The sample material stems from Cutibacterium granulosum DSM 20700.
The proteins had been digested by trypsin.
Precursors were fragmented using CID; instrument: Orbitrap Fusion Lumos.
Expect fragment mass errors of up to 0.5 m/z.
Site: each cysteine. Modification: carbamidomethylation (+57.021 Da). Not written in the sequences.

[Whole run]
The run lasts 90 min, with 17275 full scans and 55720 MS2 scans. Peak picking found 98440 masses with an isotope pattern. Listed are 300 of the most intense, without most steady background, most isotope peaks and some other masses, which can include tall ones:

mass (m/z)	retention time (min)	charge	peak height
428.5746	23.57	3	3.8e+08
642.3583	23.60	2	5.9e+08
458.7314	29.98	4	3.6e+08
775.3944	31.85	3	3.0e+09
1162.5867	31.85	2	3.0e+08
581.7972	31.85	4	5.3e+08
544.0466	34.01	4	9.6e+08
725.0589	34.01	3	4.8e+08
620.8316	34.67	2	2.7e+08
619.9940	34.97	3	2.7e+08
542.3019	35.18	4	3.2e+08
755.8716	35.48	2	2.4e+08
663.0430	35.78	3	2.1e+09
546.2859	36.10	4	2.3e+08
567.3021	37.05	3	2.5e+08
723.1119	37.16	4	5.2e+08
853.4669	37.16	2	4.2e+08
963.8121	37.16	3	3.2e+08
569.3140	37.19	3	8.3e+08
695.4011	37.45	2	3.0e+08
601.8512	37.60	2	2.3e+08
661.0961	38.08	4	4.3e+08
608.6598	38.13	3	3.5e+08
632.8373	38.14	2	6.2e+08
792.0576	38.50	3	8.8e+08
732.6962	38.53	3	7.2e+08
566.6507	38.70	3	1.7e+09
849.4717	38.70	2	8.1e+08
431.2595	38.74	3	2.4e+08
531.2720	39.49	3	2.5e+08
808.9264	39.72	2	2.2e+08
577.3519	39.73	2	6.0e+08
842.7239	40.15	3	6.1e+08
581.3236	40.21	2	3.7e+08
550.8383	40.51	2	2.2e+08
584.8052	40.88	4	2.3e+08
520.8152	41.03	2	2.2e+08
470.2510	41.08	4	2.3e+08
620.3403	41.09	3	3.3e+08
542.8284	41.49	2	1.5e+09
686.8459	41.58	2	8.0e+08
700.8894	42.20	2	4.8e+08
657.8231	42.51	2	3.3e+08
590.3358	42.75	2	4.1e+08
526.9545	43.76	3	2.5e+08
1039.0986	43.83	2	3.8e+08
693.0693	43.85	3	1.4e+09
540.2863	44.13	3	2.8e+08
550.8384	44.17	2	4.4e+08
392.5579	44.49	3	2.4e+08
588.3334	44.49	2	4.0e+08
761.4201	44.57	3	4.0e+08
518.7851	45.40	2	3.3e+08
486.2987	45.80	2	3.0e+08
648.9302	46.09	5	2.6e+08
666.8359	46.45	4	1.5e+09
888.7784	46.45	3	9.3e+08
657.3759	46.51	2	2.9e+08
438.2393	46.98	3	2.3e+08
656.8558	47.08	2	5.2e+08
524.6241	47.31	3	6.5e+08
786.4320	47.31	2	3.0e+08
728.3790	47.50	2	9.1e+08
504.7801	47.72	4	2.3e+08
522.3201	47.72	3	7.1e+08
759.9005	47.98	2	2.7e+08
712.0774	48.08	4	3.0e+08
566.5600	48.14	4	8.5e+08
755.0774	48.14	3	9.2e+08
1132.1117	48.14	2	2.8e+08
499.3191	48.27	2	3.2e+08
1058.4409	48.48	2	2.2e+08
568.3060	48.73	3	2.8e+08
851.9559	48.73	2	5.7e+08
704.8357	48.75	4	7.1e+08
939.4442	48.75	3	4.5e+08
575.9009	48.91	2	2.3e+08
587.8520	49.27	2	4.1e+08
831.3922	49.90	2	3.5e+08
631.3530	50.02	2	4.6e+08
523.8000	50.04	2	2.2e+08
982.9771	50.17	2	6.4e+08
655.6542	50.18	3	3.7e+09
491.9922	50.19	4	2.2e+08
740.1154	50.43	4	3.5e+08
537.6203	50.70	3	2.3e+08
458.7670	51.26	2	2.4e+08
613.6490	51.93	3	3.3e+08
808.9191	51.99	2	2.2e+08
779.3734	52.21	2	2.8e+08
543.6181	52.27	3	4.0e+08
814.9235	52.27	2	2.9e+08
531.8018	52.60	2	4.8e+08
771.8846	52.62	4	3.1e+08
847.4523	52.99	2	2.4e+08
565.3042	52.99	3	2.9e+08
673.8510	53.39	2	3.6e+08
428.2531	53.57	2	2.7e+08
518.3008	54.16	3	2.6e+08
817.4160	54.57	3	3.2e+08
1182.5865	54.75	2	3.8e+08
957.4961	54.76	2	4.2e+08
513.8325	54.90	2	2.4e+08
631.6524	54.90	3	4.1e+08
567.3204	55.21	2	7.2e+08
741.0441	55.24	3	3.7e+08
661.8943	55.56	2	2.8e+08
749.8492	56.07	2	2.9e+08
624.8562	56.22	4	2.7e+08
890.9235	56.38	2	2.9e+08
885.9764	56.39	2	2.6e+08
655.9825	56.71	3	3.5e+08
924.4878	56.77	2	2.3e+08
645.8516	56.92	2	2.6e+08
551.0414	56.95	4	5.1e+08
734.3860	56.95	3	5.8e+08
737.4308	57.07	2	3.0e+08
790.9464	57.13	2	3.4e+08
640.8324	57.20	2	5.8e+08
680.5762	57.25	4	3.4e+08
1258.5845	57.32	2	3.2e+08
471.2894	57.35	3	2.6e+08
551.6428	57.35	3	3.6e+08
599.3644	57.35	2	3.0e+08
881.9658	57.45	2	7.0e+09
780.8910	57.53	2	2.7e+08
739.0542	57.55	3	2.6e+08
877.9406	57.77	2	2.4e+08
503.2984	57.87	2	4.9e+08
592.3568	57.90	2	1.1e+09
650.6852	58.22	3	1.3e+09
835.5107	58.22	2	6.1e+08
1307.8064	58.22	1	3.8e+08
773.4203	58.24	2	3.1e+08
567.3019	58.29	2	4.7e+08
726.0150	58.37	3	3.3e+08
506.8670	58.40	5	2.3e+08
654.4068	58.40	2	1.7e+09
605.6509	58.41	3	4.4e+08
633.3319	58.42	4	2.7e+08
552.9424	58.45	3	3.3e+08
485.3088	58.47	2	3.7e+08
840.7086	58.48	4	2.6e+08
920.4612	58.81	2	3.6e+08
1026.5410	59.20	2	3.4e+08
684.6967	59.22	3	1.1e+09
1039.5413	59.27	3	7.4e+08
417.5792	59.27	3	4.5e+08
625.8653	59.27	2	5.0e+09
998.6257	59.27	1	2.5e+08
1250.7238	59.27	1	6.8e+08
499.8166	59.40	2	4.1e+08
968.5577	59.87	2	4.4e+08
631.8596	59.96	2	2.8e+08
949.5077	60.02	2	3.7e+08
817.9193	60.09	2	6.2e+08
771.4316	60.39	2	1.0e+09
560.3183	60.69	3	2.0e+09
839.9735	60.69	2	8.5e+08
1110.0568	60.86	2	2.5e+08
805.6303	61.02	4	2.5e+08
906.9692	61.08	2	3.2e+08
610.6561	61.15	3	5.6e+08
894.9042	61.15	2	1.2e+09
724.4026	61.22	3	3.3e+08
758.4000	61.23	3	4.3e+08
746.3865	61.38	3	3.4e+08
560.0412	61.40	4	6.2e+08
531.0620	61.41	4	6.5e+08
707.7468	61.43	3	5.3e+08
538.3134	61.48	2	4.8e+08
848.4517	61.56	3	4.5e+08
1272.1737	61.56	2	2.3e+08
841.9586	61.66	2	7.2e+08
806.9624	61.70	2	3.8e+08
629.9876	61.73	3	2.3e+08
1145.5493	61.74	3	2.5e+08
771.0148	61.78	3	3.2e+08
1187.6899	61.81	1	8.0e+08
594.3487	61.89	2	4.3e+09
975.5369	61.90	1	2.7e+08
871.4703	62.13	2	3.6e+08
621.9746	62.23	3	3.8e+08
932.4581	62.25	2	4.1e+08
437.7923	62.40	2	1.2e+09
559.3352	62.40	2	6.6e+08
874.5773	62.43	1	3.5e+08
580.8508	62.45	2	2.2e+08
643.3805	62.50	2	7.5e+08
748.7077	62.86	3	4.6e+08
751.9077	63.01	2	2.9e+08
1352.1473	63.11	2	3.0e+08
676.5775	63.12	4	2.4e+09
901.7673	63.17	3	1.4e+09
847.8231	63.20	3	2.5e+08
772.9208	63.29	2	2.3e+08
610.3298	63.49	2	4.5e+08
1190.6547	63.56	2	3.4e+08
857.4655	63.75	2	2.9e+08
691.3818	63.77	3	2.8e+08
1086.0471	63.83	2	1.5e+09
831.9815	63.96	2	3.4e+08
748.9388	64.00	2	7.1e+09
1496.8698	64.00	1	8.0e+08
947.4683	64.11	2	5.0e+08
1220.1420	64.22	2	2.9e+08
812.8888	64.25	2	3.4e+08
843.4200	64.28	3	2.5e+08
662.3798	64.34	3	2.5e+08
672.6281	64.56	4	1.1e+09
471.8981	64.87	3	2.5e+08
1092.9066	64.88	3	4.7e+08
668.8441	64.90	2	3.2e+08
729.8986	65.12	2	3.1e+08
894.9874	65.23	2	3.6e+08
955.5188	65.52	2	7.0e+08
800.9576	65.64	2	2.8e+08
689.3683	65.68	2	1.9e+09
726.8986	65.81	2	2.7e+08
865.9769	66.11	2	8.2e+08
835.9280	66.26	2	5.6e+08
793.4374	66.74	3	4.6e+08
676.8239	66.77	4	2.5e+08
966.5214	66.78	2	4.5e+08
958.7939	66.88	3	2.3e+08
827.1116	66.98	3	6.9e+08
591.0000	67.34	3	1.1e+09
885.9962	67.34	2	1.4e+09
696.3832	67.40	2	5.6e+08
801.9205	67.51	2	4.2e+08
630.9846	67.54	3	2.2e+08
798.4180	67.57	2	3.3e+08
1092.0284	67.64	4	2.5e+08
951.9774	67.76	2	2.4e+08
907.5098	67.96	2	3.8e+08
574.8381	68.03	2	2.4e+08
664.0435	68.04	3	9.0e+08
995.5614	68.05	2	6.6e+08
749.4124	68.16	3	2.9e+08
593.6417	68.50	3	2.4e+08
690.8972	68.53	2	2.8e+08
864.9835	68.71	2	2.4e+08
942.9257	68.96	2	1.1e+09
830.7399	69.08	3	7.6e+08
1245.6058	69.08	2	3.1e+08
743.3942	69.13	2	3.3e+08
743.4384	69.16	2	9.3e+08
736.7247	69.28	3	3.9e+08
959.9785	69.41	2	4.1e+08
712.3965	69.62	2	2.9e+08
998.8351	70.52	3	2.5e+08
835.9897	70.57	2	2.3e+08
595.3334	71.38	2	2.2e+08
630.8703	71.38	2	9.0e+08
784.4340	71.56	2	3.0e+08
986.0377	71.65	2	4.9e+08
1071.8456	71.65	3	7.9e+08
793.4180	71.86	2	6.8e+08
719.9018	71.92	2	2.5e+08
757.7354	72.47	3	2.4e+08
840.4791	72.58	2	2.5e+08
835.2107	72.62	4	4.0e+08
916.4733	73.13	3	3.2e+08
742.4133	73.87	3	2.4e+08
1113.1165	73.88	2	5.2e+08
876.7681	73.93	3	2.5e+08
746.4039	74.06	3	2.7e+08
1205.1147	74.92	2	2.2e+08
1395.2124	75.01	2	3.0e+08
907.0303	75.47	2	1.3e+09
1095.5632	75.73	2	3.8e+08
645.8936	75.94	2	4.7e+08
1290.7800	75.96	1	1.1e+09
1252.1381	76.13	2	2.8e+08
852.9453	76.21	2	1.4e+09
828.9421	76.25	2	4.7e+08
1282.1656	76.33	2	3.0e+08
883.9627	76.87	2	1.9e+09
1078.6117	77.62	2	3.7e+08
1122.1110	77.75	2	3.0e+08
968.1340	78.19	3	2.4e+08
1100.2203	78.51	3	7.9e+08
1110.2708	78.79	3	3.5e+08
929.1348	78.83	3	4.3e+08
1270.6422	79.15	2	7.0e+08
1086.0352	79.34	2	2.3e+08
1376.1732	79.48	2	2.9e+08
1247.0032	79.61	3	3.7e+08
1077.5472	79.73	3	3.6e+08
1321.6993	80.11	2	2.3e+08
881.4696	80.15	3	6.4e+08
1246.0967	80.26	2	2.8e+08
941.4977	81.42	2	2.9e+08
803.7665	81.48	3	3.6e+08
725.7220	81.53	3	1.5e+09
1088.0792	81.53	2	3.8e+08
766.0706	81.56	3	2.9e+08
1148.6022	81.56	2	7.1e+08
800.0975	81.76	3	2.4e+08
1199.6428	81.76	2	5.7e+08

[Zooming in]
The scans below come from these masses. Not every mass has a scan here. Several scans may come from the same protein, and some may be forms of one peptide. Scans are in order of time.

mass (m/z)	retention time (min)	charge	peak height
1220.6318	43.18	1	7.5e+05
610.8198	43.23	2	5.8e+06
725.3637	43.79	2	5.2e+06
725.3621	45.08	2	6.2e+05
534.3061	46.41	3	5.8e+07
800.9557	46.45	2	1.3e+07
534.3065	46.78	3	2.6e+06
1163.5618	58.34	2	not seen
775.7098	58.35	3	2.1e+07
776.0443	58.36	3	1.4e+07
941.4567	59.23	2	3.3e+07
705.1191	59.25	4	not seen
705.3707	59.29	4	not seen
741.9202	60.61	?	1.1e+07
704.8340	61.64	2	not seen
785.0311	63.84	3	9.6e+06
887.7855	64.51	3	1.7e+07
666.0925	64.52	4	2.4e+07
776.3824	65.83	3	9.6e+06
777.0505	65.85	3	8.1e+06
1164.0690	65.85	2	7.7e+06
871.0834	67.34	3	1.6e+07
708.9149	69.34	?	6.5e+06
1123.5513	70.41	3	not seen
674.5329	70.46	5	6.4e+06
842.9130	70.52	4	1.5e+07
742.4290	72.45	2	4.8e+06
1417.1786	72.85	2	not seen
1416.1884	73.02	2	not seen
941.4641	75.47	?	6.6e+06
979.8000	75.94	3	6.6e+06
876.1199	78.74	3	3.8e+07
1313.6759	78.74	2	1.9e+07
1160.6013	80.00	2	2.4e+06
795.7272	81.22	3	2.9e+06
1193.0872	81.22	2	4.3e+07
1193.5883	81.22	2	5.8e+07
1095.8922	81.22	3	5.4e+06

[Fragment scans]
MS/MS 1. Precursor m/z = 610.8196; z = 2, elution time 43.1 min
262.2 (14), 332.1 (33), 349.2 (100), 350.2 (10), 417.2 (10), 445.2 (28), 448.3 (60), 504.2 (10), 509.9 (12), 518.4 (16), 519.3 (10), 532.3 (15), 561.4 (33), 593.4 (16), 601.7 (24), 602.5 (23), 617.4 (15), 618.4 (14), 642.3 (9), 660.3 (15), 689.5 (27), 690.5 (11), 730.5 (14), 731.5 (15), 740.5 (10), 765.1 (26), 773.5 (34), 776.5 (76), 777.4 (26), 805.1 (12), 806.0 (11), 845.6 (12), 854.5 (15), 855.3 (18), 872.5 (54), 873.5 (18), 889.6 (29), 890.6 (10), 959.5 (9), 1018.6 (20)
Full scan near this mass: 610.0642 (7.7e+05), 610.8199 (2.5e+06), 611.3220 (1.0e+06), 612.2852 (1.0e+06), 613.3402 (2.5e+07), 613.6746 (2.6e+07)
Marked peaks: 262.2 is y2; 349.2 is y3; 448.3 is y4; 561.4 is y5; 689.5 is y6; 776.5 is y7; 889.6 is y8; 1018.6 is y9; 509.9 is y9(2+); 332.1 is b3; 445.2 is b4; 532.3 is b5; 660.3 is b6; 773.5 is b7; 872.5 is b8; 959.5 is b9; 642.3 is b6-18; 854.5 is b8-18; 417.2 is a4; 504.2 is a5; 350.2 is y3+i; 690.5 is y6+i; 777.4 is y7+i; 873.5 is b8+i; 890.6 is y8+i
Leading candidate: MAELSQIVSSR
Match probability: 99%

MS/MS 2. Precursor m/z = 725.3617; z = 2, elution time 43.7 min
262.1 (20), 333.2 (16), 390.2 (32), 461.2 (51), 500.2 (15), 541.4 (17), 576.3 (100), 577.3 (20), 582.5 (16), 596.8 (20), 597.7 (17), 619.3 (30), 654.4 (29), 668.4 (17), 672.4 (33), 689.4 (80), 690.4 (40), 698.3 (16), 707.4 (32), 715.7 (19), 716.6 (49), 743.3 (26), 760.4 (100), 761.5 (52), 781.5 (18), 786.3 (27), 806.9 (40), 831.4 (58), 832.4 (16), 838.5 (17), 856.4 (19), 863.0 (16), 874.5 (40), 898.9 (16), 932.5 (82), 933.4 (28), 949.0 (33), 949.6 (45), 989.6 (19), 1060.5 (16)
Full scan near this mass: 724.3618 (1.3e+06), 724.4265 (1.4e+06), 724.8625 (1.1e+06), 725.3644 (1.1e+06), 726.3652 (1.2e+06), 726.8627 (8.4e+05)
Marked peaks: 262.1 is y2; 333.2 is y3; 390.2 is y4; 461.2 is y5; 576.3 is y6; 689.4 is y7; 760.4 is y8; 831.4 is y9; 932.5 is y10; 619.3 is b6; 874.5 is b9; 989.6 is b10; 1060.5 is b11; 500.2 is b5-18; 856.4 is b9-18; 672.4 is b7-18 or y7-17; 743.3 is b8-18 or y8-17; 716.6 is precursor-18(2+); 577.3 is y6+i; 832.4 is y9+i; 933.4 is y10+i
Leading candidate: STESLTAALDAGASR
Match probability: 99%

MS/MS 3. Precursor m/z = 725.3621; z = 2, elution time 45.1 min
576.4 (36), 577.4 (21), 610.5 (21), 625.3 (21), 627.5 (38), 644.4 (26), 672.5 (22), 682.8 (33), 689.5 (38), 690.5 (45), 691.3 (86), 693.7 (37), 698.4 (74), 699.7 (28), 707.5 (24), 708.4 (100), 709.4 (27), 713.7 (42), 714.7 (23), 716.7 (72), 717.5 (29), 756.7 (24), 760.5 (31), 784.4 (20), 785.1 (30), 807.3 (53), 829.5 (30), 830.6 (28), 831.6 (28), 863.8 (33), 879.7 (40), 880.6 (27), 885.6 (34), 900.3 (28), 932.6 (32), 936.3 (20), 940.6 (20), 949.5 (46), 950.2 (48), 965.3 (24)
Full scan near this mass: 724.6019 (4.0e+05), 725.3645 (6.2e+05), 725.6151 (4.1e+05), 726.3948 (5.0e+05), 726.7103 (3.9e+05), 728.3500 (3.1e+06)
The same precursor as scan 2. Shared peaks include that scan's y6, y7, y8, y9 and y10.
Marked peaks: 576.4 is y6; 689.5 is y7; 760.5 is y8; 831.6 is y9; 932.6 is y10; 690.5 is b7; 672.5 is b7-18 or y7-17; 716.7 is precursor-18(2+)
Leading candidate: STESLTAALDAGASR
Match probability: 90%

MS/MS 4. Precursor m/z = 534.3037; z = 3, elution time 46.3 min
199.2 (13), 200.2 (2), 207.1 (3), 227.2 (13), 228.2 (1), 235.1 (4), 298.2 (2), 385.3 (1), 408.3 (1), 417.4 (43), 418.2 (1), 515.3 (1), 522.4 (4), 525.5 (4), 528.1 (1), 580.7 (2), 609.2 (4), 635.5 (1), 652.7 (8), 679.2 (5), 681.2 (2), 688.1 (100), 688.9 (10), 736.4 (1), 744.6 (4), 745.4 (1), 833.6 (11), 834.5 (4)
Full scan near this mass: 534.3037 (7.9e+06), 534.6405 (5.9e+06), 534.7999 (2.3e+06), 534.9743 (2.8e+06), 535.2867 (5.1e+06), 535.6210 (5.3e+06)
Marked peaks: 609.2 is y11(2+); 652.7 is y12(2+); 744.6 is y14(2+); 227.2 is b2; 199.2 is a2; 688.1 is y13(2+) or y5
Leading candidate: IIASGGISTLEDLRR
Match probability: 90%

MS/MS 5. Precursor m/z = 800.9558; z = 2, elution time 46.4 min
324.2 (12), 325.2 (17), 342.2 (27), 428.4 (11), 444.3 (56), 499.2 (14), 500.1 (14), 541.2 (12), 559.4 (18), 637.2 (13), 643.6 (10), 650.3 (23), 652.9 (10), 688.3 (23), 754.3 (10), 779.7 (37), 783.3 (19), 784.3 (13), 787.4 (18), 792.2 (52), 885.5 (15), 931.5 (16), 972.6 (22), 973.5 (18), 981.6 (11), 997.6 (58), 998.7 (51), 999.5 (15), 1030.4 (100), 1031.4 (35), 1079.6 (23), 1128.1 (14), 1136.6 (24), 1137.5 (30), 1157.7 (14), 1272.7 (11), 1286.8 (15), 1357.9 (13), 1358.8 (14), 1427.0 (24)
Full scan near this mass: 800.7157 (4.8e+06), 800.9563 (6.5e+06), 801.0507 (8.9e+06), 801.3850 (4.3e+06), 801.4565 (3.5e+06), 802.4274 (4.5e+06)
Marked peaks: 444.3 is y3; 559.4 is y4; 688.3 is y5; 499.2 is b6; 1157.7 is b12; 1427.0 is b14; 541.2 is y4-18; 885.5 is y7-17 or a10; 792.2 is precursor-18(2+)
Leading candidate: IIASGGISTLEDLRR
Match probability: 90%

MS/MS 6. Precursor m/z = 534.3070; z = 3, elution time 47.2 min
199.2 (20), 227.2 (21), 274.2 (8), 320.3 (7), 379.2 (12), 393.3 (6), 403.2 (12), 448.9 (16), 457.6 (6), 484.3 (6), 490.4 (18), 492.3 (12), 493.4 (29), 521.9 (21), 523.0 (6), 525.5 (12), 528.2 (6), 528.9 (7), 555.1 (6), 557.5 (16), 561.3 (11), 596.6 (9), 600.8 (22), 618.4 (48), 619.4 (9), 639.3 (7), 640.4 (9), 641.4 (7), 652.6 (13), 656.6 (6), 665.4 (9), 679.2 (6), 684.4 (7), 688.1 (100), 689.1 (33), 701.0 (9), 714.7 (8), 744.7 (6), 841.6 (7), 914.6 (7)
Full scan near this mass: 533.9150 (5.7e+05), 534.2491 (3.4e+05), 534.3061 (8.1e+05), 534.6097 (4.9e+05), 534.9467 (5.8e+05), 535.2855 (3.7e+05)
The same precursor as scan 4. Recurring here: that scan's b2, y12(2+) and y14(2+).
Marked peaks: 652.6 is y12(2+); 688.1 is y13(2+); 744.7 is y14(2+); 227.2 is b2; 457.6 is b10(2+); 521.9 is b11(2+); 199.2 is a2
Leading candidate: IIASGGISTLEDLRR
Match probability: 85%

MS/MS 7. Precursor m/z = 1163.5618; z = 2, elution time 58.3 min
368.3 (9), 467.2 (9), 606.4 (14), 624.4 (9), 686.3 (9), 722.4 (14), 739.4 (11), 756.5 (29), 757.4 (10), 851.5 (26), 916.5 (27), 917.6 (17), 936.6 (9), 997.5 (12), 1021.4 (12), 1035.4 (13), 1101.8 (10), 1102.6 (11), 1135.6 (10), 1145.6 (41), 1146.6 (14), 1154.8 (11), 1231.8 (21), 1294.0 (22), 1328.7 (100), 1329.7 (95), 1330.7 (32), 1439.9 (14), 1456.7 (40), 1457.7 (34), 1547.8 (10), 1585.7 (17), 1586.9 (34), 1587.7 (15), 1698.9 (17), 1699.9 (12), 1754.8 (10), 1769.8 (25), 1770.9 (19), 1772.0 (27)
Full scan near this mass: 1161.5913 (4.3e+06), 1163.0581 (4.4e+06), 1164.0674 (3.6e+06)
Marked peaks: 756.5 is y6; 916.5 is y7; 1102.6 is y8; 1231.8 is y9; 1328.7 is y10; 1456.7 is y11; 1585.7 is y12; 1698.9 is y13; 997.5 is b10; 739.4 is y6-17; 467.2 is b5-18; 722.4 is b8-18; 851.5 is b9-18; 1769.8 is y14 or b16; 757.4 is y6+i; 917.6 is y7+i; 1329.7 is y10+i; 1457.7 is y11+i; 1699.9 is y13+i
Leading candidate: VNIGTAALEQPEWCAEMIHR selected as M+1
Match probability: 90%

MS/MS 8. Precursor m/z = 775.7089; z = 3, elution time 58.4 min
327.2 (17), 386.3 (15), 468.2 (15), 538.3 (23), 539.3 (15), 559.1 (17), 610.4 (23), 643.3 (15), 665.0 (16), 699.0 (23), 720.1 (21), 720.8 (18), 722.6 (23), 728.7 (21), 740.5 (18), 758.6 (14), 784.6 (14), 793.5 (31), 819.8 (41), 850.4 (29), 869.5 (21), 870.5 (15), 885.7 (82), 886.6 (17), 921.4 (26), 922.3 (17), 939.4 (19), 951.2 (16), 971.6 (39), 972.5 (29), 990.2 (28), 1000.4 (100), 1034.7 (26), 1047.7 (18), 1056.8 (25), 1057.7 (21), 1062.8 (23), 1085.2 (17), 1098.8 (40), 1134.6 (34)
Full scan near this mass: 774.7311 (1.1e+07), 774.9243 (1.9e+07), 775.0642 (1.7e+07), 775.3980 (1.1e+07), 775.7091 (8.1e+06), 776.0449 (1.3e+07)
Marked peaks: 665.0 is y10(2+); 728.7 is y11(2+); 793.5 is y12(2+); 921.4 is y15(2+); 971.6 is y16(2+); 1000.4 is y17(2+); 1056.8 is y18(2+); 327.2 is b3; 740.5 is b8; 869.5 is b9; 951.2 is b17(2+); 1047.7 is y18-18(2+); 468.2 is b5-17; 538.3 is b6-18 or y4-18; 885.7 is y14(2+) or b16(2+)
Leading candidate: VNIGTAALEQPEWCAEMIHR
Match probability: 90%

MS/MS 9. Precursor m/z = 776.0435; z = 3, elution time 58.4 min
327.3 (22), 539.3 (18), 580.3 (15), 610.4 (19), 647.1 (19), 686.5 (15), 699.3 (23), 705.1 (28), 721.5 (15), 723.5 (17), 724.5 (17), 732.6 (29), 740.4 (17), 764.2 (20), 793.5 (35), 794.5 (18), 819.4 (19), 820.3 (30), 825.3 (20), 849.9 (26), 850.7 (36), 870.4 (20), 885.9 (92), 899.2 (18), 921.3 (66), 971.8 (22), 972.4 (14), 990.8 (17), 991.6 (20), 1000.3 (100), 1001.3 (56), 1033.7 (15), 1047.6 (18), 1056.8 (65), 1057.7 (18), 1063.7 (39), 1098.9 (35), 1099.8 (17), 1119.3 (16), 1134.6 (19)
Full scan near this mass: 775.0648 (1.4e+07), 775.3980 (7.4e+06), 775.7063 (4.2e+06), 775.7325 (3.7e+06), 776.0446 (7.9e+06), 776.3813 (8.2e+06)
Marked peaks: 793.5 is y12(2+); 849.9 is y13(2+); 921.3 is y15(2+); 971.8 is y16(2+); 1000.3 is y17(2+); 1056.8 is y18(2+); 327.3 is b3; 740.4 is b8; 1047.6 is y18-18(2+); 610.4 is b7-17; 723.5 is b8-17
Leading candidate: VNIGTAALEQPEWCAEMIHR selected as M+1
Match probability: 70%
Alternative assignments: VNIGTAALEQ[Deamidated]PEWCAEMIHR, probability 15%; VN[Deamidated]IGTAALEQPEWCAEMIHR, probability 5%
Either deamidation, or the instrument picked a heavier isotope.

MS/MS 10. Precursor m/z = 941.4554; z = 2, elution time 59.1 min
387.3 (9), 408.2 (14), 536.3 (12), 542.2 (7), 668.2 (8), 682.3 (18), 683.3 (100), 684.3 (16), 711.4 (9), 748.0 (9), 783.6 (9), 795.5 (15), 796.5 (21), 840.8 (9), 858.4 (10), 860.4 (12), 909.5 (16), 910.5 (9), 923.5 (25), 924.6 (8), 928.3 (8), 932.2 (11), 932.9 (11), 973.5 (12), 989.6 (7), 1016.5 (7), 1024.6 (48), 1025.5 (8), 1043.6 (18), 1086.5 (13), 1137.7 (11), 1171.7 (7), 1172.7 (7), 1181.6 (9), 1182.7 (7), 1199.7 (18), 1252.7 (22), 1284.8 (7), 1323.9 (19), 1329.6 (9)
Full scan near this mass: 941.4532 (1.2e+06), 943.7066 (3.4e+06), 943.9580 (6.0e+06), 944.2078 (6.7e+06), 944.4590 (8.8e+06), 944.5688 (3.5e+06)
Marked peaks: 408.2 is y3; 536.3 is y4; 683.3 is y5; 796.5 is y6; 909.5 is y7; 1024.6 is y8; 1137.7 is y9; 1252.7 is y10; 783.6 is y13(2+); 858.4 is b9; 973.5 is b10; 1086.5 is b11; 1199.7 is b12; 542.2 is b6-17; 1181.6 is b12-18; 1171.7 is a12; 684.3 is y5+i; 910.5 is y7+i; 1025.5 is y8+i
Leading candidate: SAASNQADIDLIFQCTK
Match probability: 99%

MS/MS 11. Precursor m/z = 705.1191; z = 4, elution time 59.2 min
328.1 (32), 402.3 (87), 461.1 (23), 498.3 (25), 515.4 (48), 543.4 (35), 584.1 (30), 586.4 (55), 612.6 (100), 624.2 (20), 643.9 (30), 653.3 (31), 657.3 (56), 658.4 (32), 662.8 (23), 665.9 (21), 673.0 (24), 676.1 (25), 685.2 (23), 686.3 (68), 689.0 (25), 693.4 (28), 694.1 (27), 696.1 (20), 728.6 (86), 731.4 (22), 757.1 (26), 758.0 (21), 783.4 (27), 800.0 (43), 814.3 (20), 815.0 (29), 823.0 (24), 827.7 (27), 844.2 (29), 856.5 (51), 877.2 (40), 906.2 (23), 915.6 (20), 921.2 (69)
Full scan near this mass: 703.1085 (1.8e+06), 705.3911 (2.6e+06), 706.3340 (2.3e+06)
Marked peaks: 686.3 is y5; 515.4 is y9(2+); 584.1 is y10(2+); 612.6 is y11(2+); 757.1 is y14(2+); 814.3 is y15(2+); 543.4 is y15(3+); 731.4 is y20(3+); 328.1 is b4; 653.3 is b12(2+); 689.0 is b13(2+)
Leading candidate: AGAQWLHVVDLDAAFGHGANTEIIRR
Match probability: 90%

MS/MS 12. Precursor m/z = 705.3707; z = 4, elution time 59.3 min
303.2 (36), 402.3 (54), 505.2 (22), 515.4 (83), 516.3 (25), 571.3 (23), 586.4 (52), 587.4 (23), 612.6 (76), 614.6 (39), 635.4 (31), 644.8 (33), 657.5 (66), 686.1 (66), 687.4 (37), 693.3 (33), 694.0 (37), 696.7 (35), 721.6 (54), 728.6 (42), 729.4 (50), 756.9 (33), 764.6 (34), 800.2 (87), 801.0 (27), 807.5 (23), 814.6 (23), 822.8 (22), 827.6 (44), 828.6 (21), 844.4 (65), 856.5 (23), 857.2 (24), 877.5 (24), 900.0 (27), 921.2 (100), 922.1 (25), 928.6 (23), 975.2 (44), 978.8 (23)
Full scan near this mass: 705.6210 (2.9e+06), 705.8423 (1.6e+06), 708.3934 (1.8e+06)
Marked peaks: 612.6 is y11(2+); 721.6 is y13(2+); 756.9 is y14(2+); 505.2 is y14(3+); 814.6 is y15(2+); 928.6 is y17(2+)
Leading candidate: AGAQWLHVVDLDAAFGHGANTEIIRR selected as M+1
Match probability: 90%

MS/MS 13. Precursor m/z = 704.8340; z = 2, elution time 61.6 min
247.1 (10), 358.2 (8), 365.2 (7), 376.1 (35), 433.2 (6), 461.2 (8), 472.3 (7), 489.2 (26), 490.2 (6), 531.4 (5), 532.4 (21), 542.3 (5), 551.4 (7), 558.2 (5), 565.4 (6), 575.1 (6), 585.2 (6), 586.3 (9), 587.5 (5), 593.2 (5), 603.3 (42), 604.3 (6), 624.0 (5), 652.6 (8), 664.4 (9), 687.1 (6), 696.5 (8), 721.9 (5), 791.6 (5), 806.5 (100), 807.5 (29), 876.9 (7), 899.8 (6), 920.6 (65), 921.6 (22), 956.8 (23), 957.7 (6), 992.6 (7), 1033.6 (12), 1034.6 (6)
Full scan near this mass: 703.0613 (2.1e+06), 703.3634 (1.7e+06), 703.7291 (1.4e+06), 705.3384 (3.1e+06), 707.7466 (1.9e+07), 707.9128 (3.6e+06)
Marked peaks: 365.2 is y3; 551.4 is y4; 806.5 is y7; 920.6 is y8; 1033.6 is y9; 247.1 is b2; 376.1 is b3; 489.2 is b4; 603.3 is b5; 358.2 is b3-18; 472.3 is b4-17; 585.2 is b5-18; 586.3 is b5-17; 461.2 is a4; 490.2 is b4+i; 604.3 is b5+i; 807.5 is y7+i; 921.6 is y8+i; 1034.6 is y9+i
Leading candidate: MDEINPGTWFAK
Match probability: 99%

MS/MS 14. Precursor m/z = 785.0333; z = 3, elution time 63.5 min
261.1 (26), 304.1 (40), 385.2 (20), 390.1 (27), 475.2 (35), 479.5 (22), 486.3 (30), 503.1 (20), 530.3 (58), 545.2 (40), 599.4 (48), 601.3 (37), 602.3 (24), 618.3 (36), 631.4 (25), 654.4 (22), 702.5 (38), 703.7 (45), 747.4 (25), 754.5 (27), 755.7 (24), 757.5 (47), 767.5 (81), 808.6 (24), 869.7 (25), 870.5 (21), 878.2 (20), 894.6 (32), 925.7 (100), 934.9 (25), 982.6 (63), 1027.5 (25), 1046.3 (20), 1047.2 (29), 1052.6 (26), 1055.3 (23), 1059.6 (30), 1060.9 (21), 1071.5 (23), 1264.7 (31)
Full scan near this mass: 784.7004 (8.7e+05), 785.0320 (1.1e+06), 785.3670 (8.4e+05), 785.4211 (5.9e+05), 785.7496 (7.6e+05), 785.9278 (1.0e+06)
Marked peaks: 1071.5 is y12; 486.3 is b6; 601.3 is b7; 702.5 is b8
Leading candidate: AGDAGNDTAPDVPTSPVGGPGATIES
Match probability: 60%

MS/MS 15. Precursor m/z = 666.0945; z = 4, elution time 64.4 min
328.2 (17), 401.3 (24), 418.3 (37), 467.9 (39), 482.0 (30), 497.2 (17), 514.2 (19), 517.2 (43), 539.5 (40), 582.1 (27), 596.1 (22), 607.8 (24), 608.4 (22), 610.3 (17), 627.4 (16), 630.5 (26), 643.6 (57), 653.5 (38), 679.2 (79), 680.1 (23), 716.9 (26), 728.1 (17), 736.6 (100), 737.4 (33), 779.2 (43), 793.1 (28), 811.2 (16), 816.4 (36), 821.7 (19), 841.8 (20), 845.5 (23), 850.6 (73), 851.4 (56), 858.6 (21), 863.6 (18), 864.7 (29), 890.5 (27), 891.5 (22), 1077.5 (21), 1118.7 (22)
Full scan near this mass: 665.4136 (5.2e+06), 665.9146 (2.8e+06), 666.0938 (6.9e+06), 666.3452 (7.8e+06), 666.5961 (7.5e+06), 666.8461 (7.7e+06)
Relative to scan 11, the neutral mass is about 156.10 Da lighter. Recurring here: scan 11's b4 and b12(2+). Moved by the same mass, divided by the ion's charge: that scan's y15(2+) to 736.6 (y14(2+) here).
Marked peaks: 401.3 is y3; 816.4 is y7; 607.8 is y11(2+); 643.6 is y12(2+); 736.6 is y14(2+); 793.1 is y15(2+); 850.6 is y16(2+); 716.9 is y20(3+); 779.2 is y21(3+); 821.7 is y22(3+); 328.2 is b4; 514.2 is b5; 627.4 is b6; 863.6 is b8; 482.0 is b9(2+); 1077.5 is b10; 539.5 is b10(2+); 596.1 is b11(2+); 653.5 is b12(2+); 497.2 is b5-17; 679.2 is y13(2+) or y19(3+); 845.5 is b8-18 or y23(3+)
Leading candidate: AGAQWLHVVDLDAAFGHGANTEIIR
Match probability: 99%

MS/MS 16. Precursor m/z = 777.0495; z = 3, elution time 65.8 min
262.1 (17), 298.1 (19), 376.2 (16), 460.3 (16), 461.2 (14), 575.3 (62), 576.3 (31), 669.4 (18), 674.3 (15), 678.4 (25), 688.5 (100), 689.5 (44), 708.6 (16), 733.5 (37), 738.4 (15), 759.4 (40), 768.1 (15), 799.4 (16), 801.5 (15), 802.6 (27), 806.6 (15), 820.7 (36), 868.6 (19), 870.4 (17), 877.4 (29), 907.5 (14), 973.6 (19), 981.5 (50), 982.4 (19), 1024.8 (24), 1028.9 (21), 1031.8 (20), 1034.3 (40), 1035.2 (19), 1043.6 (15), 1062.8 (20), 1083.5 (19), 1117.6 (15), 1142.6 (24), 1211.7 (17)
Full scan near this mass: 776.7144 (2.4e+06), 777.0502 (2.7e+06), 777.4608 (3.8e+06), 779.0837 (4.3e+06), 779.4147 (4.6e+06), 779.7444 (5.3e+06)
Marked peaks: 262.1 is y2; 460.3 is y4; 575.3 is y5; 688.5 is y6; 801.5 is y7; 973.6 is y9; 1117.6 is y11; 674.3 is y13(2+); 1028.9 is y19(2+); 738.4 is b7; 981.5 is b9; 1211.7 is b11; 678.4 is b13(2+); 820.7 is b16(2+); 877.4 is b17(2+); 1034.3 is b20(2+); 669.4 is b13-18(2+); 868.6 is b17-18(2+); 576.3 is y5+i; 689.5 is y6+i; 982.4 is b9+i
Leading candidate: DGVLESHGWTQ[Deamidated]SGGDLLDVVSR selected as M+1
Match probability: 55%
Alternative assignments: DGVLESHGWTQSGGDLLDVVSR selected as M+2, probability 35%
Either deamidation, or the instrument picked a heavier isotope.

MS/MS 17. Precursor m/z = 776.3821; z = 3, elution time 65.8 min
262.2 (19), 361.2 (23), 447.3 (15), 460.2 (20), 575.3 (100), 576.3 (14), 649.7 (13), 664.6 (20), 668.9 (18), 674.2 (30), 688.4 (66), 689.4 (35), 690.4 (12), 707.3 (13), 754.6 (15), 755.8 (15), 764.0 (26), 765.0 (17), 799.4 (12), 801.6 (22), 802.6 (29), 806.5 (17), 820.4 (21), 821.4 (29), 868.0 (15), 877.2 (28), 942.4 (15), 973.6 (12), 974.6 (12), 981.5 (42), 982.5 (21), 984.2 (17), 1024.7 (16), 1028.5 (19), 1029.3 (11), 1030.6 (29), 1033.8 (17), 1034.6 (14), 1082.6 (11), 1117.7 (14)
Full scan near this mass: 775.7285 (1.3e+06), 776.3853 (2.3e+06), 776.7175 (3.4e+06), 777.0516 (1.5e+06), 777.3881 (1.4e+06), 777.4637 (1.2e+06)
Marked peaks: 262.2 is y2; 361.2 is y3; 460.2 is y4; 575.3 is y5; 688.4 is y6; 801.6 is y7; 973.6 is y9; 1030.6 is y10; 1117.7 is y11; 674.2 is y13(2+); 1028.5 is y19(2+); 981.5 is b9; 1082.6 is b10; 649.7 is b12(2+); 764.0 is b15(2+); 820.4 is b16(2+); 877.2 is b17(2+); 984.2 is b19(2+); 1033.8 is b20(2+); 668.9 is b13-18(2+); 868.0 is b17-18(2+); 1024.7 is b20-18(2+); 576.3 is y5+i; 689.4 is y6+i; 982.5 is b9+i
Leading candidate: DGVLESHGWTQSGGDLLDVVSR
Match probability: 99%

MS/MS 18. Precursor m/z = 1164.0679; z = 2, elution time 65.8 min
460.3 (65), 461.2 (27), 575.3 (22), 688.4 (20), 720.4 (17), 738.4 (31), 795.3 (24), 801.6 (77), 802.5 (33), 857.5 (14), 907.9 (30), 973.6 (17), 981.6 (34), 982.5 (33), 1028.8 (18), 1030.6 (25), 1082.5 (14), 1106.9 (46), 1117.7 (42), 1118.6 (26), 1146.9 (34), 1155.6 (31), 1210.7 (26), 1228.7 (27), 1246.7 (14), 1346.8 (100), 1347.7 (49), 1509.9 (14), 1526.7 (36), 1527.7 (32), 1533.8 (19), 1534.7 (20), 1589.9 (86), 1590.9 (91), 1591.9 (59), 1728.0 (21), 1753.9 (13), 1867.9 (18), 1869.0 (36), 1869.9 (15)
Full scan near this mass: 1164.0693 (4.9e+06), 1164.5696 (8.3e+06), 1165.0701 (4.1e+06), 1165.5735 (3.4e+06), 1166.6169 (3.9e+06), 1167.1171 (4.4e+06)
The same neutral mass as scan 17, in a different charge state and at about the same time. Recurring here: scan 17's y4, y5, y6, y7, y9, y10, y11 and y19(2+).
Marked peaks: 460.3 is y4; 575.3 is y5; 688.4 is y6; 801.6 is y7; 973.6 is y9; 1030.6 is y10; 1117.7 is y11; 1346.8 is y13; 1589.9 is y15; 907.9 is y17(2+); 1028.8 is y19(2+); 1106.9 is y21(2+); 738.4 is b7; 981.6 is b9; 1082.5 is b10; 1210.7 is b11; 1526.7 is b15; 1867.9 is b18; 1228.7 is y12-17; 720.4 is b7-18; 795.3 is b8 or y15(2+); 1155.6 is precursor-18(2+); 461.2 is y4+i; 802.5 is y7+i; 1118.6 is y11+i; 1347.7 is y13+i; 1527.7 is b15+i; 1590.9 is y15+i
Leading candidate: DGVLESHGWTQSGGDLLDVVSR
Match probability: 99%

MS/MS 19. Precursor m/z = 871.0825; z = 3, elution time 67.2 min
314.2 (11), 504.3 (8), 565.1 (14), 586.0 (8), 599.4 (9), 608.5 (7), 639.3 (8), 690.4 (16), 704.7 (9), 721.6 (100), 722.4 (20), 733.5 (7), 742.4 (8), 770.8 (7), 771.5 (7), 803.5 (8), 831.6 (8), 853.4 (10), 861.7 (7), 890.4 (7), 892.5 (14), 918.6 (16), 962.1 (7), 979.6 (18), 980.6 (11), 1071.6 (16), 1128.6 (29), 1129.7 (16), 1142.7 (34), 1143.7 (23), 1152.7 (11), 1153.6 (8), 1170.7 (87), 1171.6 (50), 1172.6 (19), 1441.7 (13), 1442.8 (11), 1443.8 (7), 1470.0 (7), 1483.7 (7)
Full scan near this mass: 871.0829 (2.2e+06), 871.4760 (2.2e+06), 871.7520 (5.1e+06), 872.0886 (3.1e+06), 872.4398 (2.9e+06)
Marked peaks: 504.3 is y4; 690.4 is y6; 803.5 is y7; 918.6 is y8; 1128.6 is y10; 565.1 is y10(2+); 608.5 is y11(2+); 1441.7 is y13; 721.6 is y13(2+); 770.8 is y14(2+); 1071.6 is b9; 1170.7 is b10; 586.0 is b10(2+); 1483.7 is b13; 599.4 is y11-18(2+); 890.4 is b8-18; 1152.7 is b10-18; 733.5 is b13-18(2+); 1142.7 is a10; 1129.7 is y10+i; 1153.6 is b10-18+i; 1171.6 is b10+i; 1442.8 is y13+i
Leading candidate: EAWDVHAVYVPESPLDLDAEAER
Match probability: 90%

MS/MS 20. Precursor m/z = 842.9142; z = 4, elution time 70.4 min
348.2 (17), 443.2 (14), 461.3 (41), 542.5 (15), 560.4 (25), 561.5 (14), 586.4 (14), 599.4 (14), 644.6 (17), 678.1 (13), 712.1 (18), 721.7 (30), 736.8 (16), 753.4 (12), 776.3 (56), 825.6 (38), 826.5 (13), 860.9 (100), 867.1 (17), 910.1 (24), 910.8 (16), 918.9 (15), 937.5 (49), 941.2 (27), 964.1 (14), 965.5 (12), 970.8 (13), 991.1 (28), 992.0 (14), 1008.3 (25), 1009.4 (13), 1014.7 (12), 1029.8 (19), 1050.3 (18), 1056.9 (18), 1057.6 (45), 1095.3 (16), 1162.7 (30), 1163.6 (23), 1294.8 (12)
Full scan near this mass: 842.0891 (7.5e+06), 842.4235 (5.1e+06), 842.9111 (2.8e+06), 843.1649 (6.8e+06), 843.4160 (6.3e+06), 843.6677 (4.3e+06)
Marked peaks: 937.5 is y8; 910.1 is y15(2+); 867.1 is y22(3+); 1056.9 is y28(3+); 348.2 is b3; 461.3 is b4; 560.4 is b5; 1294.8 is b13; 712.1 is b14(2+); 776.3 is b15(2+); 825.6 is b16(2+); 443.2 is b4-18; 599.4 is b6-18; 753.4 is b8-18 or y19-18(3+); 1008.3 is b27(3+) or y27(3+)
Leading candidate: SLFLVGGPHDASLQQVYDEFIDEARPHGDR
Match probability: 90%

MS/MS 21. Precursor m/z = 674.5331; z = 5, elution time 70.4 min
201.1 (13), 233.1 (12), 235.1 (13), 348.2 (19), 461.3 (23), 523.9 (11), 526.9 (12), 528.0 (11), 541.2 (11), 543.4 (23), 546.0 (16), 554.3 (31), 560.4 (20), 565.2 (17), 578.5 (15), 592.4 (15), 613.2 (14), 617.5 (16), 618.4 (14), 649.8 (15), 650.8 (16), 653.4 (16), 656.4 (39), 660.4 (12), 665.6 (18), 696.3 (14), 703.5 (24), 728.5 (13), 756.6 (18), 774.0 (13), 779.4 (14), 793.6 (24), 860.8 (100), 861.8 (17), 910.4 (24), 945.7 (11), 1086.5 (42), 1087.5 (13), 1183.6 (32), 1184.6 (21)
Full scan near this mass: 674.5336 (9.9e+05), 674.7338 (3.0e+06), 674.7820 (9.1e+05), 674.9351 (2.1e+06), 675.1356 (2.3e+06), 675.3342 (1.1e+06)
Same neutral mass as scan 20, in a different charge state and at about the same time. Shared peaks include that scan's b3, b4, b5 and y15(2+).
Marked peaks: 526.9 is y9(2+); 860.8 is y14(2+); 910.4 is y15(2+); 649.8 is y16(3+); 201.1 is b2; 348.2 is b3; 461.3 is b4; 560.4 is b5; 617.5 is b6; 656.4 is b7-18
Leading candidate: SLFLVGGPHDASLQQVYDEFIDEARPHGDR
Match probability: 90%

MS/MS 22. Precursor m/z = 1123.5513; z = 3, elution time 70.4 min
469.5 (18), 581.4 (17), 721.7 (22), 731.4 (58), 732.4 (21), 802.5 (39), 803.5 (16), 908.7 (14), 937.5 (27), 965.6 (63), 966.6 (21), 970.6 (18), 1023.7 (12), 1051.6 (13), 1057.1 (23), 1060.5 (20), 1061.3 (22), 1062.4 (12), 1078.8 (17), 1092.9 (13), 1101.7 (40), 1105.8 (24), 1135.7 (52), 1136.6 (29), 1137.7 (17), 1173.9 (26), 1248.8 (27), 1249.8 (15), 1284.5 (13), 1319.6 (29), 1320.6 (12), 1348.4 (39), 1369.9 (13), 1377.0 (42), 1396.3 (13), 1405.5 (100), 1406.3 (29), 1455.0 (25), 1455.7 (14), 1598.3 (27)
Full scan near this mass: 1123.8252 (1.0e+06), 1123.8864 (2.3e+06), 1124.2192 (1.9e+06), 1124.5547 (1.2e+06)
Marked peaks: 581.4 is y5; 937.5 is y8; 469.5 is y8(2+); 721.7 is y12(2+); 1173.9 is y20(2+); 1348.4 is y23(2+); 1377.0 is y24(2+); 1405.5 is y25(2+); 1455.0 is y26(2+); 1057.1 is y28(3+); 908.7 is b9; 1023.7 is b10; 1396.3 is y25-18(2+)
Leading candidate: SLFLVGGPHDASLQQVYDEFIDEARPHGDR
Match probability: 90%

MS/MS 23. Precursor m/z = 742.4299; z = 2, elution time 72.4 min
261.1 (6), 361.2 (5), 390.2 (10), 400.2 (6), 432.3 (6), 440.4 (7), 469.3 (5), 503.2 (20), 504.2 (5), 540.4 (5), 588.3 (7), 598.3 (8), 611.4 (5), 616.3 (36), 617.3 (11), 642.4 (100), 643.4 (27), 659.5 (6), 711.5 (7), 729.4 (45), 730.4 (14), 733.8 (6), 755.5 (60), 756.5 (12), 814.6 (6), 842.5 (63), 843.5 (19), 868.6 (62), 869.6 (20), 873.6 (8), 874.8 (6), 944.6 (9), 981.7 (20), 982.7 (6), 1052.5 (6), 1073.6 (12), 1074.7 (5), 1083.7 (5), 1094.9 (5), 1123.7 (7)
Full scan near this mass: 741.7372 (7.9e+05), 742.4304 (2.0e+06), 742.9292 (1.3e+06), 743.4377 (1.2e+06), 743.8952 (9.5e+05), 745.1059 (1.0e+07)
Marked peaks: 361.2 is y3; 642.4 is y6; 755.5 is y7; 868.6 is y8; 981.7 is y9; 1094.9 is y10; 261.1 is b2; 390.2 is b3; 503.2 is b4; 616.3 is b5; 729.4 is b6; 842.5 is b7; 1123.7 is b10; 598.3 is b5-18; 711.5 is b6-18; 588.3 is a5; 814.6 is a7; 504.2 is b4+i; 617.3 is b5+i; 643.4 is y6+i; 730.4 is b6+i; 756.5 is y7+i; 843.5 is b7+i; 869.6 is y8+i; 982.7 is y9+i
Leading candidate: MEELILLPAIDVK
Match probability: 99%

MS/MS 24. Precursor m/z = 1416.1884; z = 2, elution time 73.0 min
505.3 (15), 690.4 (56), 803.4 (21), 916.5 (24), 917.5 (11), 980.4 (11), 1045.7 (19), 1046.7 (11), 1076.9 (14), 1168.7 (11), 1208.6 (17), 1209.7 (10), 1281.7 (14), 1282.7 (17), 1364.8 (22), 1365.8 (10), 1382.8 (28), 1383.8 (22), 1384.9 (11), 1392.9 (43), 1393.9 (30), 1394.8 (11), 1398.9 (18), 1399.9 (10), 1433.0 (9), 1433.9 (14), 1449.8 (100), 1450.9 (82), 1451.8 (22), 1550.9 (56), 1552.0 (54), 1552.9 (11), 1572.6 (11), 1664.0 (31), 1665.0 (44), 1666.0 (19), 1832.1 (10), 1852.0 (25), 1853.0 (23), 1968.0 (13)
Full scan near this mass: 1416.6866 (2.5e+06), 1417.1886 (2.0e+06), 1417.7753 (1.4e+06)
Marked peaks: 505.3 is y4; 690.4 is y6; 803.4 is y7; 916.5 is y8; 1045.7 is y9; 1208.6 is y10; 1392.9 is y12; 1449.8 is y13; 1550.9 is y14; 1664.0 is y15; 1852.0 is y17; 980.4 is b9; 1168.7 is b11; 1281.7 is b12; 1382.8 is b13; 1364.8 is b13-18; 917.5 is y8+i; 1046.7 is y9+i; 1209.7 is y10+i; 1365.8 is b13-18+i; 1383.8 is b13+i; 1393.9 is y12+i; 1450.9 is y13+i; 1552.0 is y14+i; 1853.0 is y17+i
Leading candidate: YVVTDVTSDGMLTGPSYELLGQVCAR
Match probability: 90%

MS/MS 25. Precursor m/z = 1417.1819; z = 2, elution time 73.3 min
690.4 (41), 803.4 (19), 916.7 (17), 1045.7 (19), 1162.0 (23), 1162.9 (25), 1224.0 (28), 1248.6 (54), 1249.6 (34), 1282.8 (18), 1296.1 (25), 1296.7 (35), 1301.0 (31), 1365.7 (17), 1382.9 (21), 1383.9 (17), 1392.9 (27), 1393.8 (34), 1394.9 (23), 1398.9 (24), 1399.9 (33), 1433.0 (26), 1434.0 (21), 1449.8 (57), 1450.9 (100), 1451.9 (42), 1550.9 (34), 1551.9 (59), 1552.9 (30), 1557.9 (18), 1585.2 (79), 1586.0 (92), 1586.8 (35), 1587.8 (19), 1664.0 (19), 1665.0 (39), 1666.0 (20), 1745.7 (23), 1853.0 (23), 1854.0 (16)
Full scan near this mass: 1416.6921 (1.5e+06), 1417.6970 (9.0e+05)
Marked peaks: 690.4 is y6; 803.4 is y7; 916.7 is y8; 1045.7 is y9; 1392.9 is y12; 1449.8 is y13; 1550.9 is y14; 1664.0 is y15; 1382.9 is b13; 1383.9 is b13+i
Leading candidate: YVVTDVTSDGMLTGPSYELLGQVCAR selected as M+2
Match probability: 90%

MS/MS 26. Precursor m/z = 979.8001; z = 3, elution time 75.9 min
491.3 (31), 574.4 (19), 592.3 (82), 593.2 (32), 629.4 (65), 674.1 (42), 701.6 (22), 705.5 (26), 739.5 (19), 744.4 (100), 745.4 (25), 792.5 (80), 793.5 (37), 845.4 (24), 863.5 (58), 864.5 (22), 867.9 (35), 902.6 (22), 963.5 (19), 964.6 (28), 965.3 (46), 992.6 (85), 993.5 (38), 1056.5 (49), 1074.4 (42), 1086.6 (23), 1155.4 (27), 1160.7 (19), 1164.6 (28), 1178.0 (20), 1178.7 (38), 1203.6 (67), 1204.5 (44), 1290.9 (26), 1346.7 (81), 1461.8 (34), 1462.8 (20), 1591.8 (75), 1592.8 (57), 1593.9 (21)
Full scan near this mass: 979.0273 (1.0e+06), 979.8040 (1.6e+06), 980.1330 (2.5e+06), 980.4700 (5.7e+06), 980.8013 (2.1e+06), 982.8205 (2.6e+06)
Marked peaks: none made
Leading candidate: no confident match

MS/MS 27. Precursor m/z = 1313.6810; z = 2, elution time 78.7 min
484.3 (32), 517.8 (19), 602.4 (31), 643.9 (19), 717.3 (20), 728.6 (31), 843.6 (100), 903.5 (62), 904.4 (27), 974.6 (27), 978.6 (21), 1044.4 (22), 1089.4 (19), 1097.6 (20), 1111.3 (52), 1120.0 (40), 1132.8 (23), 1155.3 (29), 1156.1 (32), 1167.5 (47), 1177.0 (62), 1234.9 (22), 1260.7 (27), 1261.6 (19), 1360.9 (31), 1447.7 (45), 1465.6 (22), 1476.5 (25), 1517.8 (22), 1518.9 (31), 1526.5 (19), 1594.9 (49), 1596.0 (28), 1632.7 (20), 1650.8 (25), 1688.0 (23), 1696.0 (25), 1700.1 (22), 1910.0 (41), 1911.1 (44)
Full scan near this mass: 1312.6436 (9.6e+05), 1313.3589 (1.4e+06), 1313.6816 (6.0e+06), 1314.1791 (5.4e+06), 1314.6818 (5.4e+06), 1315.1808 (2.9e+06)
Marked peaks: 717.3 is y7; 484.3 is b5; 728.6 is b7; 843.6 is b8; 1132.8 is b11; 1447.7 is b13; 1594.9 is b14; 1696.0 is b15; 1910.0 is b17; 1120.0 is b20(2+); 1177.0 is b21(2+); 1911.1 is b17+i
Leading candidate: IKGGKPFDTSTEWFTTLLSEIGQA
Match probability: 99%

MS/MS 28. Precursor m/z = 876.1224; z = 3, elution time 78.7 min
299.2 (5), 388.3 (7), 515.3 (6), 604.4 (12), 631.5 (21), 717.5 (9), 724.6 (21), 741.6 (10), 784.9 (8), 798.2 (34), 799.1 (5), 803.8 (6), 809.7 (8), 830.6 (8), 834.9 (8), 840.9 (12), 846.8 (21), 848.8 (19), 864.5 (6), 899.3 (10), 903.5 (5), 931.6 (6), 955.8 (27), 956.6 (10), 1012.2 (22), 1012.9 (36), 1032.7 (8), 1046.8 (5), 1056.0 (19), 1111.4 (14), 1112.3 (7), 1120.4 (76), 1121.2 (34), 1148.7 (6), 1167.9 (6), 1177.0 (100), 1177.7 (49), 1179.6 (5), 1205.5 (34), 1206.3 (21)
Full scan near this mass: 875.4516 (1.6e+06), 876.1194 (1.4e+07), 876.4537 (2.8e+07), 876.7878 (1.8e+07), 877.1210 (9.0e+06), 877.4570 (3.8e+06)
The same neutral mass as scan 27, at another charge and at about the same time. The peaks in common include that scan's b20(2+), b21(2+) and y7.
Marked peaks: 388.3 is y4; 604.4 is y6; 717.5 is y7; 830.6 is y8; 931.6 is y9; 1032.7 is y10; 1179.6 is y11; 299.2 is b3; 631.5 is b12(2+); 724.6 is b13(2+); 798.2 is b14(2+); 848.8 is b15(2+); 899.3 is b16(2+); 955.8 is b17(2+); 1012.2 is b18(2+); 1056.0 is b19(2+); 1120.4 is b20(2+); 1177.0 is b21(2+); 1205.5 is b22(2+); 846.8 is b23(3+); 1046.8 is b19-18(2+); 1111.4 is b20-18(2+); 1167.9 is b21-18(2+)
Leading candidate: IKGGKPFDTSTEWFTTLLSEIGQA
Match probability: 99%

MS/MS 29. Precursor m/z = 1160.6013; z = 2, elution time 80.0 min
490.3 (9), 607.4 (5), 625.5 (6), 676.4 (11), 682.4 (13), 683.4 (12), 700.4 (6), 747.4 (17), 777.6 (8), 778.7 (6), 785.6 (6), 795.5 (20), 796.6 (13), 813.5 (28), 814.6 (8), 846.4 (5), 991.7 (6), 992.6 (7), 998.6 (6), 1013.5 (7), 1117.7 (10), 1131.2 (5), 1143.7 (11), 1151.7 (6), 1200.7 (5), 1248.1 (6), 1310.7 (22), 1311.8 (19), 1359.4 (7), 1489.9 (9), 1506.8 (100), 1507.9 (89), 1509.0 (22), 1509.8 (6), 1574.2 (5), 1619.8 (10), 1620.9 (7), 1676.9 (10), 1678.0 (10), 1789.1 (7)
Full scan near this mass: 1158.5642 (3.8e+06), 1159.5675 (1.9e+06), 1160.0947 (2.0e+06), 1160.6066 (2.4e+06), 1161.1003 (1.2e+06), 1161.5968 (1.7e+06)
Marked peaks: 490.3 is y4; 676.4 is y5; 747.4 is y6; 846.4 is y7; 1310.7 is y11; 1506.8 is y13; 1619.8 is y14; 1676.9 is y15; 700.4 is b7; 813.5 is b8; 625.5 is b6-18; 682.4 is b7-18; 795.5 is b8-18; 991.7 is b10-18; 785.6 is a8; 796.6 is b8-18+i; 814.6 is b8+i; 1311.8 is y11+i; 1507.9 is y13+i; 1620.9 is y14+i; 1678.0 is y15+i
Leading candidate: TILSDLGLPVSFDDVAWSDLR selected as M+1
Match probability: 90%

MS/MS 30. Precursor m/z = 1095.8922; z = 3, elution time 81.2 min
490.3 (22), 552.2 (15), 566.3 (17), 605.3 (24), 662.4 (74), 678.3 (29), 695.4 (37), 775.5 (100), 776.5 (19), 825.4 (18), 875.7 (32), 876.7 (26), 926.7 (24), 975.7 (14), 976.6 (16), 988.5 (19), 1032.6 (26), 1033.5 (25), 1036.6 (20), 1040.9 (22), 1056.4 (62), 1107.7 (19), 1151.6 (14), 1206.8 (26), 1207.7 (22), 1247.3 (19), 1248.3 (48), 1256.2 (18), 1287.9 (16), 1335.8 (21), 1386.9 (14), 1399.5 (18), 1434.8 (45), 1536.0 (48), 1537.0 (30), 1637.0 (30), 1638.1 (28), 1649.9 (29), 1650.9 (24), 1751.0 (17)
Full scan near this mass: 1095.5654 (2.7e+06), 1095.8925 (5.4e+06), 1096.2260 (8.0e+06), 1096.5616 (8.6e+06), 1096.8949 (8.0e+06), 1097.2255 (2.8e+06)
Marked peaks: none made
Leading candidate: no reliable match

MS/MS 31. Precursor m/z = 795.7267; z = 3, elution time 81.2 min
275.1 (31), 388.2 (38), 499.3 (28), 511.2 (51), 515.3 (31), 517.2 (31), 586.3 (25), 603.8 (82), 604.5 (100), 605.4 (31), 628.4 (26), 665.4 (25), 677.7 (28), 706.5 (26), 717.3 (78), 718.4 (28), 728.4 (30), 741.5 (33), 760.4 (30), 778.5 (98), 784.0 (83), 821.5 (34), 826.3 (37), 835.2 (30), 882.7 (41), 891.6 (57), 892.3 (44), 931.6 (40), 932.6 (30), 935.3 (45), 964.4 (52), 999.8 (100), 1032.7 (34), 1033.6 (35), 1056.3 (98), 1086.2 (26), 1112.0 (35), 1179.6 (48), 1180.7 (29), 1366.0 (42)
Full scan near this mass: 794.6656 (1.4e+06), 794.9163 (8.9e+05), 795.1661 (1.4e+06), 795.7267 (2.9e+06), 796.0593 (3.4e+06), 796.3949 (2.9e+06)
Compared with scan 28, the neutral mass is about 241.19 Da lighter. The peaks in common include that scan's y4, y6, y7, y9, y10 and y11. Moved by the same mass, divided by the ion's charge: that scan's b13(2+) to 603.8 (b11(2+) here), b14(2+) to 677.7 (b12(2+) here), b16(2+) to 778.5 (b14(2+) here), b17(2+) to 835.2 (b15(2+) here), b19(2+) to 935.3 (b17(2+) here).
Marked peaks: 275.1 is y3; 388.2 is y4; 517.2 is y5; 604.5 is y6; 717.3 is y7; 931.6 is y9; 1032.7 is y10; 1179.6 is y11; 1366.0 is y12; 603.8 is b11(2+); 677.7 is b12(2+); 778.5 is b14(2+); 835.2 is b15(2+); 935.3 is b17(2+); 999.8 is b18(2+); 1056.3 is b19(2+); 499.3 is y5-18; 586.3 is y6-18; 891.6 is b9 or b16(2+); 605.4 is y6+i; 718.4 is y7+i; 932.6 is y9+i; 1180.7 is y11+i
Leading candidate: GGKPFDTSTEWFTTLLSEIGQA
Match probability: 99%

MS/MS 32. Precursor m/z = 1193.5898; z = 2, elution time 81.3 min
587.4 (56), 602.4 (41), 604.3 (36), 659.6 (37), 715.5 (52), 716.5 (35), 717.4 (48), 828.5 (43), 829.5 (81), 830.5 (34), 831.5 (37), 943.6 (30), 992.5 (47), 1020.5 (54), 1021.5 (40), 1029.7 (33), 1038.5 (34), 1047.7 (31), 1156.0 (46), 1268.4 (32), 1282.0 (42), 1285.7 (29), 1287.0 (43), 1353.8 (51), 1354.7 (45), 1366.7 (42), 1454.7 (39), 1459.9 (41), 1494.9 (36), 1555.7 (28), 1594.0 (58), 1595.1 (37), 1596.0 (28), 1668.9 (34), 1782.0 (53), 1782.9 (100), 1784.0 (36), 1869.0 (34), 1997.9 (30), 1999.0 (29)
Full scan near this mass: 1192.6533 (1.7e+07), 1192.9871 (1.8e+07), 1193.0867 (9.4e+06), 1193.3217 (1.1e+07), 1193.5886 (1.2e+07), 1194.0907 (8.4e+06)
Marked peaks: 604.3 is y6; 717.4 is y7; 1494.9 is y13; 1784.0 is y16; 602.4 is b6; 1020.5 is b10; 1353.8 is b12; 1454.7 is b13; 1555.7 is b14; 1668.9 is b15; 1782.0 is b16; 1869.0 is b17; 1997.9 is b18; 992.5 is a10; 1021.5 is b10+i; 1354.7 is b12+i; 1999.0 is b18+i
Leading candidate: GGKPFDTSTEWFTTLLSEIGQA selected as M+1
Match probability: 99%

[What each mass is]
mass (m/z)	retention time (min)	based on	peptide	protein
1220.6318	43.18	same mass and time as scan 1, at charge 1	MAELSQIVSSR	Peptidase family S51 (U1FDI0)
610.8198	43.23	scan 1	MAELSQIVSSR	Peptidase family S51 (U1FDI0)
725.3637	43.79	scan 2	STESLTAALDAGASR	hisA
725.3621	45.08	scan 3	STESLTAALDAGASR	hisA
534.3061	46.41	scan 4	IIASGGISTLEDLRR	hisA
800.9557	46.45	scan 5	IIASGGISTLEDLRR	hisA
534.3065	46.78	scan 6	IIASGGISTLEDLRR	hisA
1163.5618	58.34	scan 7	VNIGTAALEQPEWCAEMIHR selected as M+1	hisA
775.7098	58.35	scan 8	VNIGTAALEQPEWCAEMIHR	hisA
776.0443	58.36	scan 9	VNIGTAALEQPEWCAEMIHR selected as M+1 (uncertain)	hisA
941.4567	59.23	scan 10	SAASNQADIDLIFQCTK	pfp
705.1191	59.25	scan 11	AGAQWLHVVDLDAAFGHGANTEIIRR	hisA
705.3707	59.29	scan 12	AGAQWLHVVDLDAAFGHGANTEIIRR selected as M+1	hisA
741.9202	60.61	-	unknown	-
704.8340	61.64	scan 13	MDEINPGTWFAK	pfp
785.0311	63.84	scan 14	AGDAGNDTAPDVPTSPVGGPGATIES (uncertain)	Peptidase family S51 (U1FDI0), if the peptide is right
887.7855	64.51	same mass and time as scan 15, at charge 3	AGAQWLHVVDLDAAFGHGANTEIIR	hisA
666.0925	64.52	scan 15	AGAQWLHVVDLDAAFGHGANTEIIR	hisA
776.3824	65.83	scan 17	DGVLESHGWTQSGGDLLDVVSR	hisA
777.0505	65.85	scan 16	DGVLESHGWTQ[Deamidated]SGGDLLDVVSR selected as M+1 (uncertain)	hisA
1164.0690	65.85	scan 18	DGVLESHGWTQSGGDLLDVVSR	hisA
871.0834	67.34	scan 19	EAWDVHAVYVPESPLDLDAEAER	pfp
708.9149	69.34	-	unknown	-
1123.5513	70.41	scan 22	SLFLVGGPHDASLQQVYDEFIDEARPHGDR	Peptidase family S51 (U1FDI0)
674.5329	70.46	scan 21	SLFLVGGPHDASLQQVYDEFIDEARPHGDR	Peptidase family S51 (U1FDI0)
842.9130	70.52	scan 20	SLFLVGGPHDASLQQVYDEFIDEARPHGDR	Peptidase family S51 (U1FDI0)
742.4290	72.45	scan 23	MEELILLPAIDVK	hisA
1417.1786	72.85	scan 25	YVVTDVTSDGMLTGPSYELLGQVCAR selected as M+2	hisA
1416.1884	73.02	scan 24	YVVTDVTSDGMLTGPSYELLGQVCAR	hisA
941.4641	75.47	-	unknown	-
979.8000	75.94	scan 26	unknown	-
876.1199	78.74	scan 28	IKGGKPFDTSTEWFTTLLSEIGQA	pfp
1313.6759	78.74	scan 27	IKGGKPFDTSTEWFTTLLSEIGQA	pfp
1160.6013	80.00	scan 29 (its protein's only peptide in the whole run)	TILSDLGLPVSFDDVAWSDLR selected as M+1	aroB (rests on one peptide)
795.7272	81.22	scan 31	GGKPFDTSTEWFTTLLSEIGQA	pfp
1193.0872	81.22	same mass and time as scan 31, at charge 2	GGKPFDTSTEWFTTLLSEIGQA	pfp
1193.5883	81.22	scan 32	GGKPFDTSTEWFTTLLSEIGQA selected as M+1	pfp
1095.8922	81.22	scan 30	unknown	-

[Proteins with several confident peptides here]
- Scans 1, 20, 21 and 22: 2 peptides of Peptidase family S51 (H641_02633, U1FDI0). These scans cover residues 2-31 and 47-57 of its 372 residues. Scan 14 may belong here too.
- Scans 2, 3, 4, 5, 6, 7, 8, 9, 11, 12, 15, 16, 17, 18, 23, 24 and 25: 8 peptides of 1-(5-phosphoribosyl)-5-[(5-phosphoribosylamino)methylideneamino] imidazole-4-carboxamide isomerase (hisA, A0A9X5LVG5). These scans cover residues 1-13, 44-69, 86-120, 133-154, 163-188 and 193-207 of its 253 residues.
- Scans 10, 13, 19, 27, 28, 31 and 32: 5 peptides of Pyrophosphate--fructose 6-phosphate 1-phosphotransferase (pfp, U1FG64). These scans cover residues 229-251, 296-307, 329-345 and 377-400 of its 400 residues.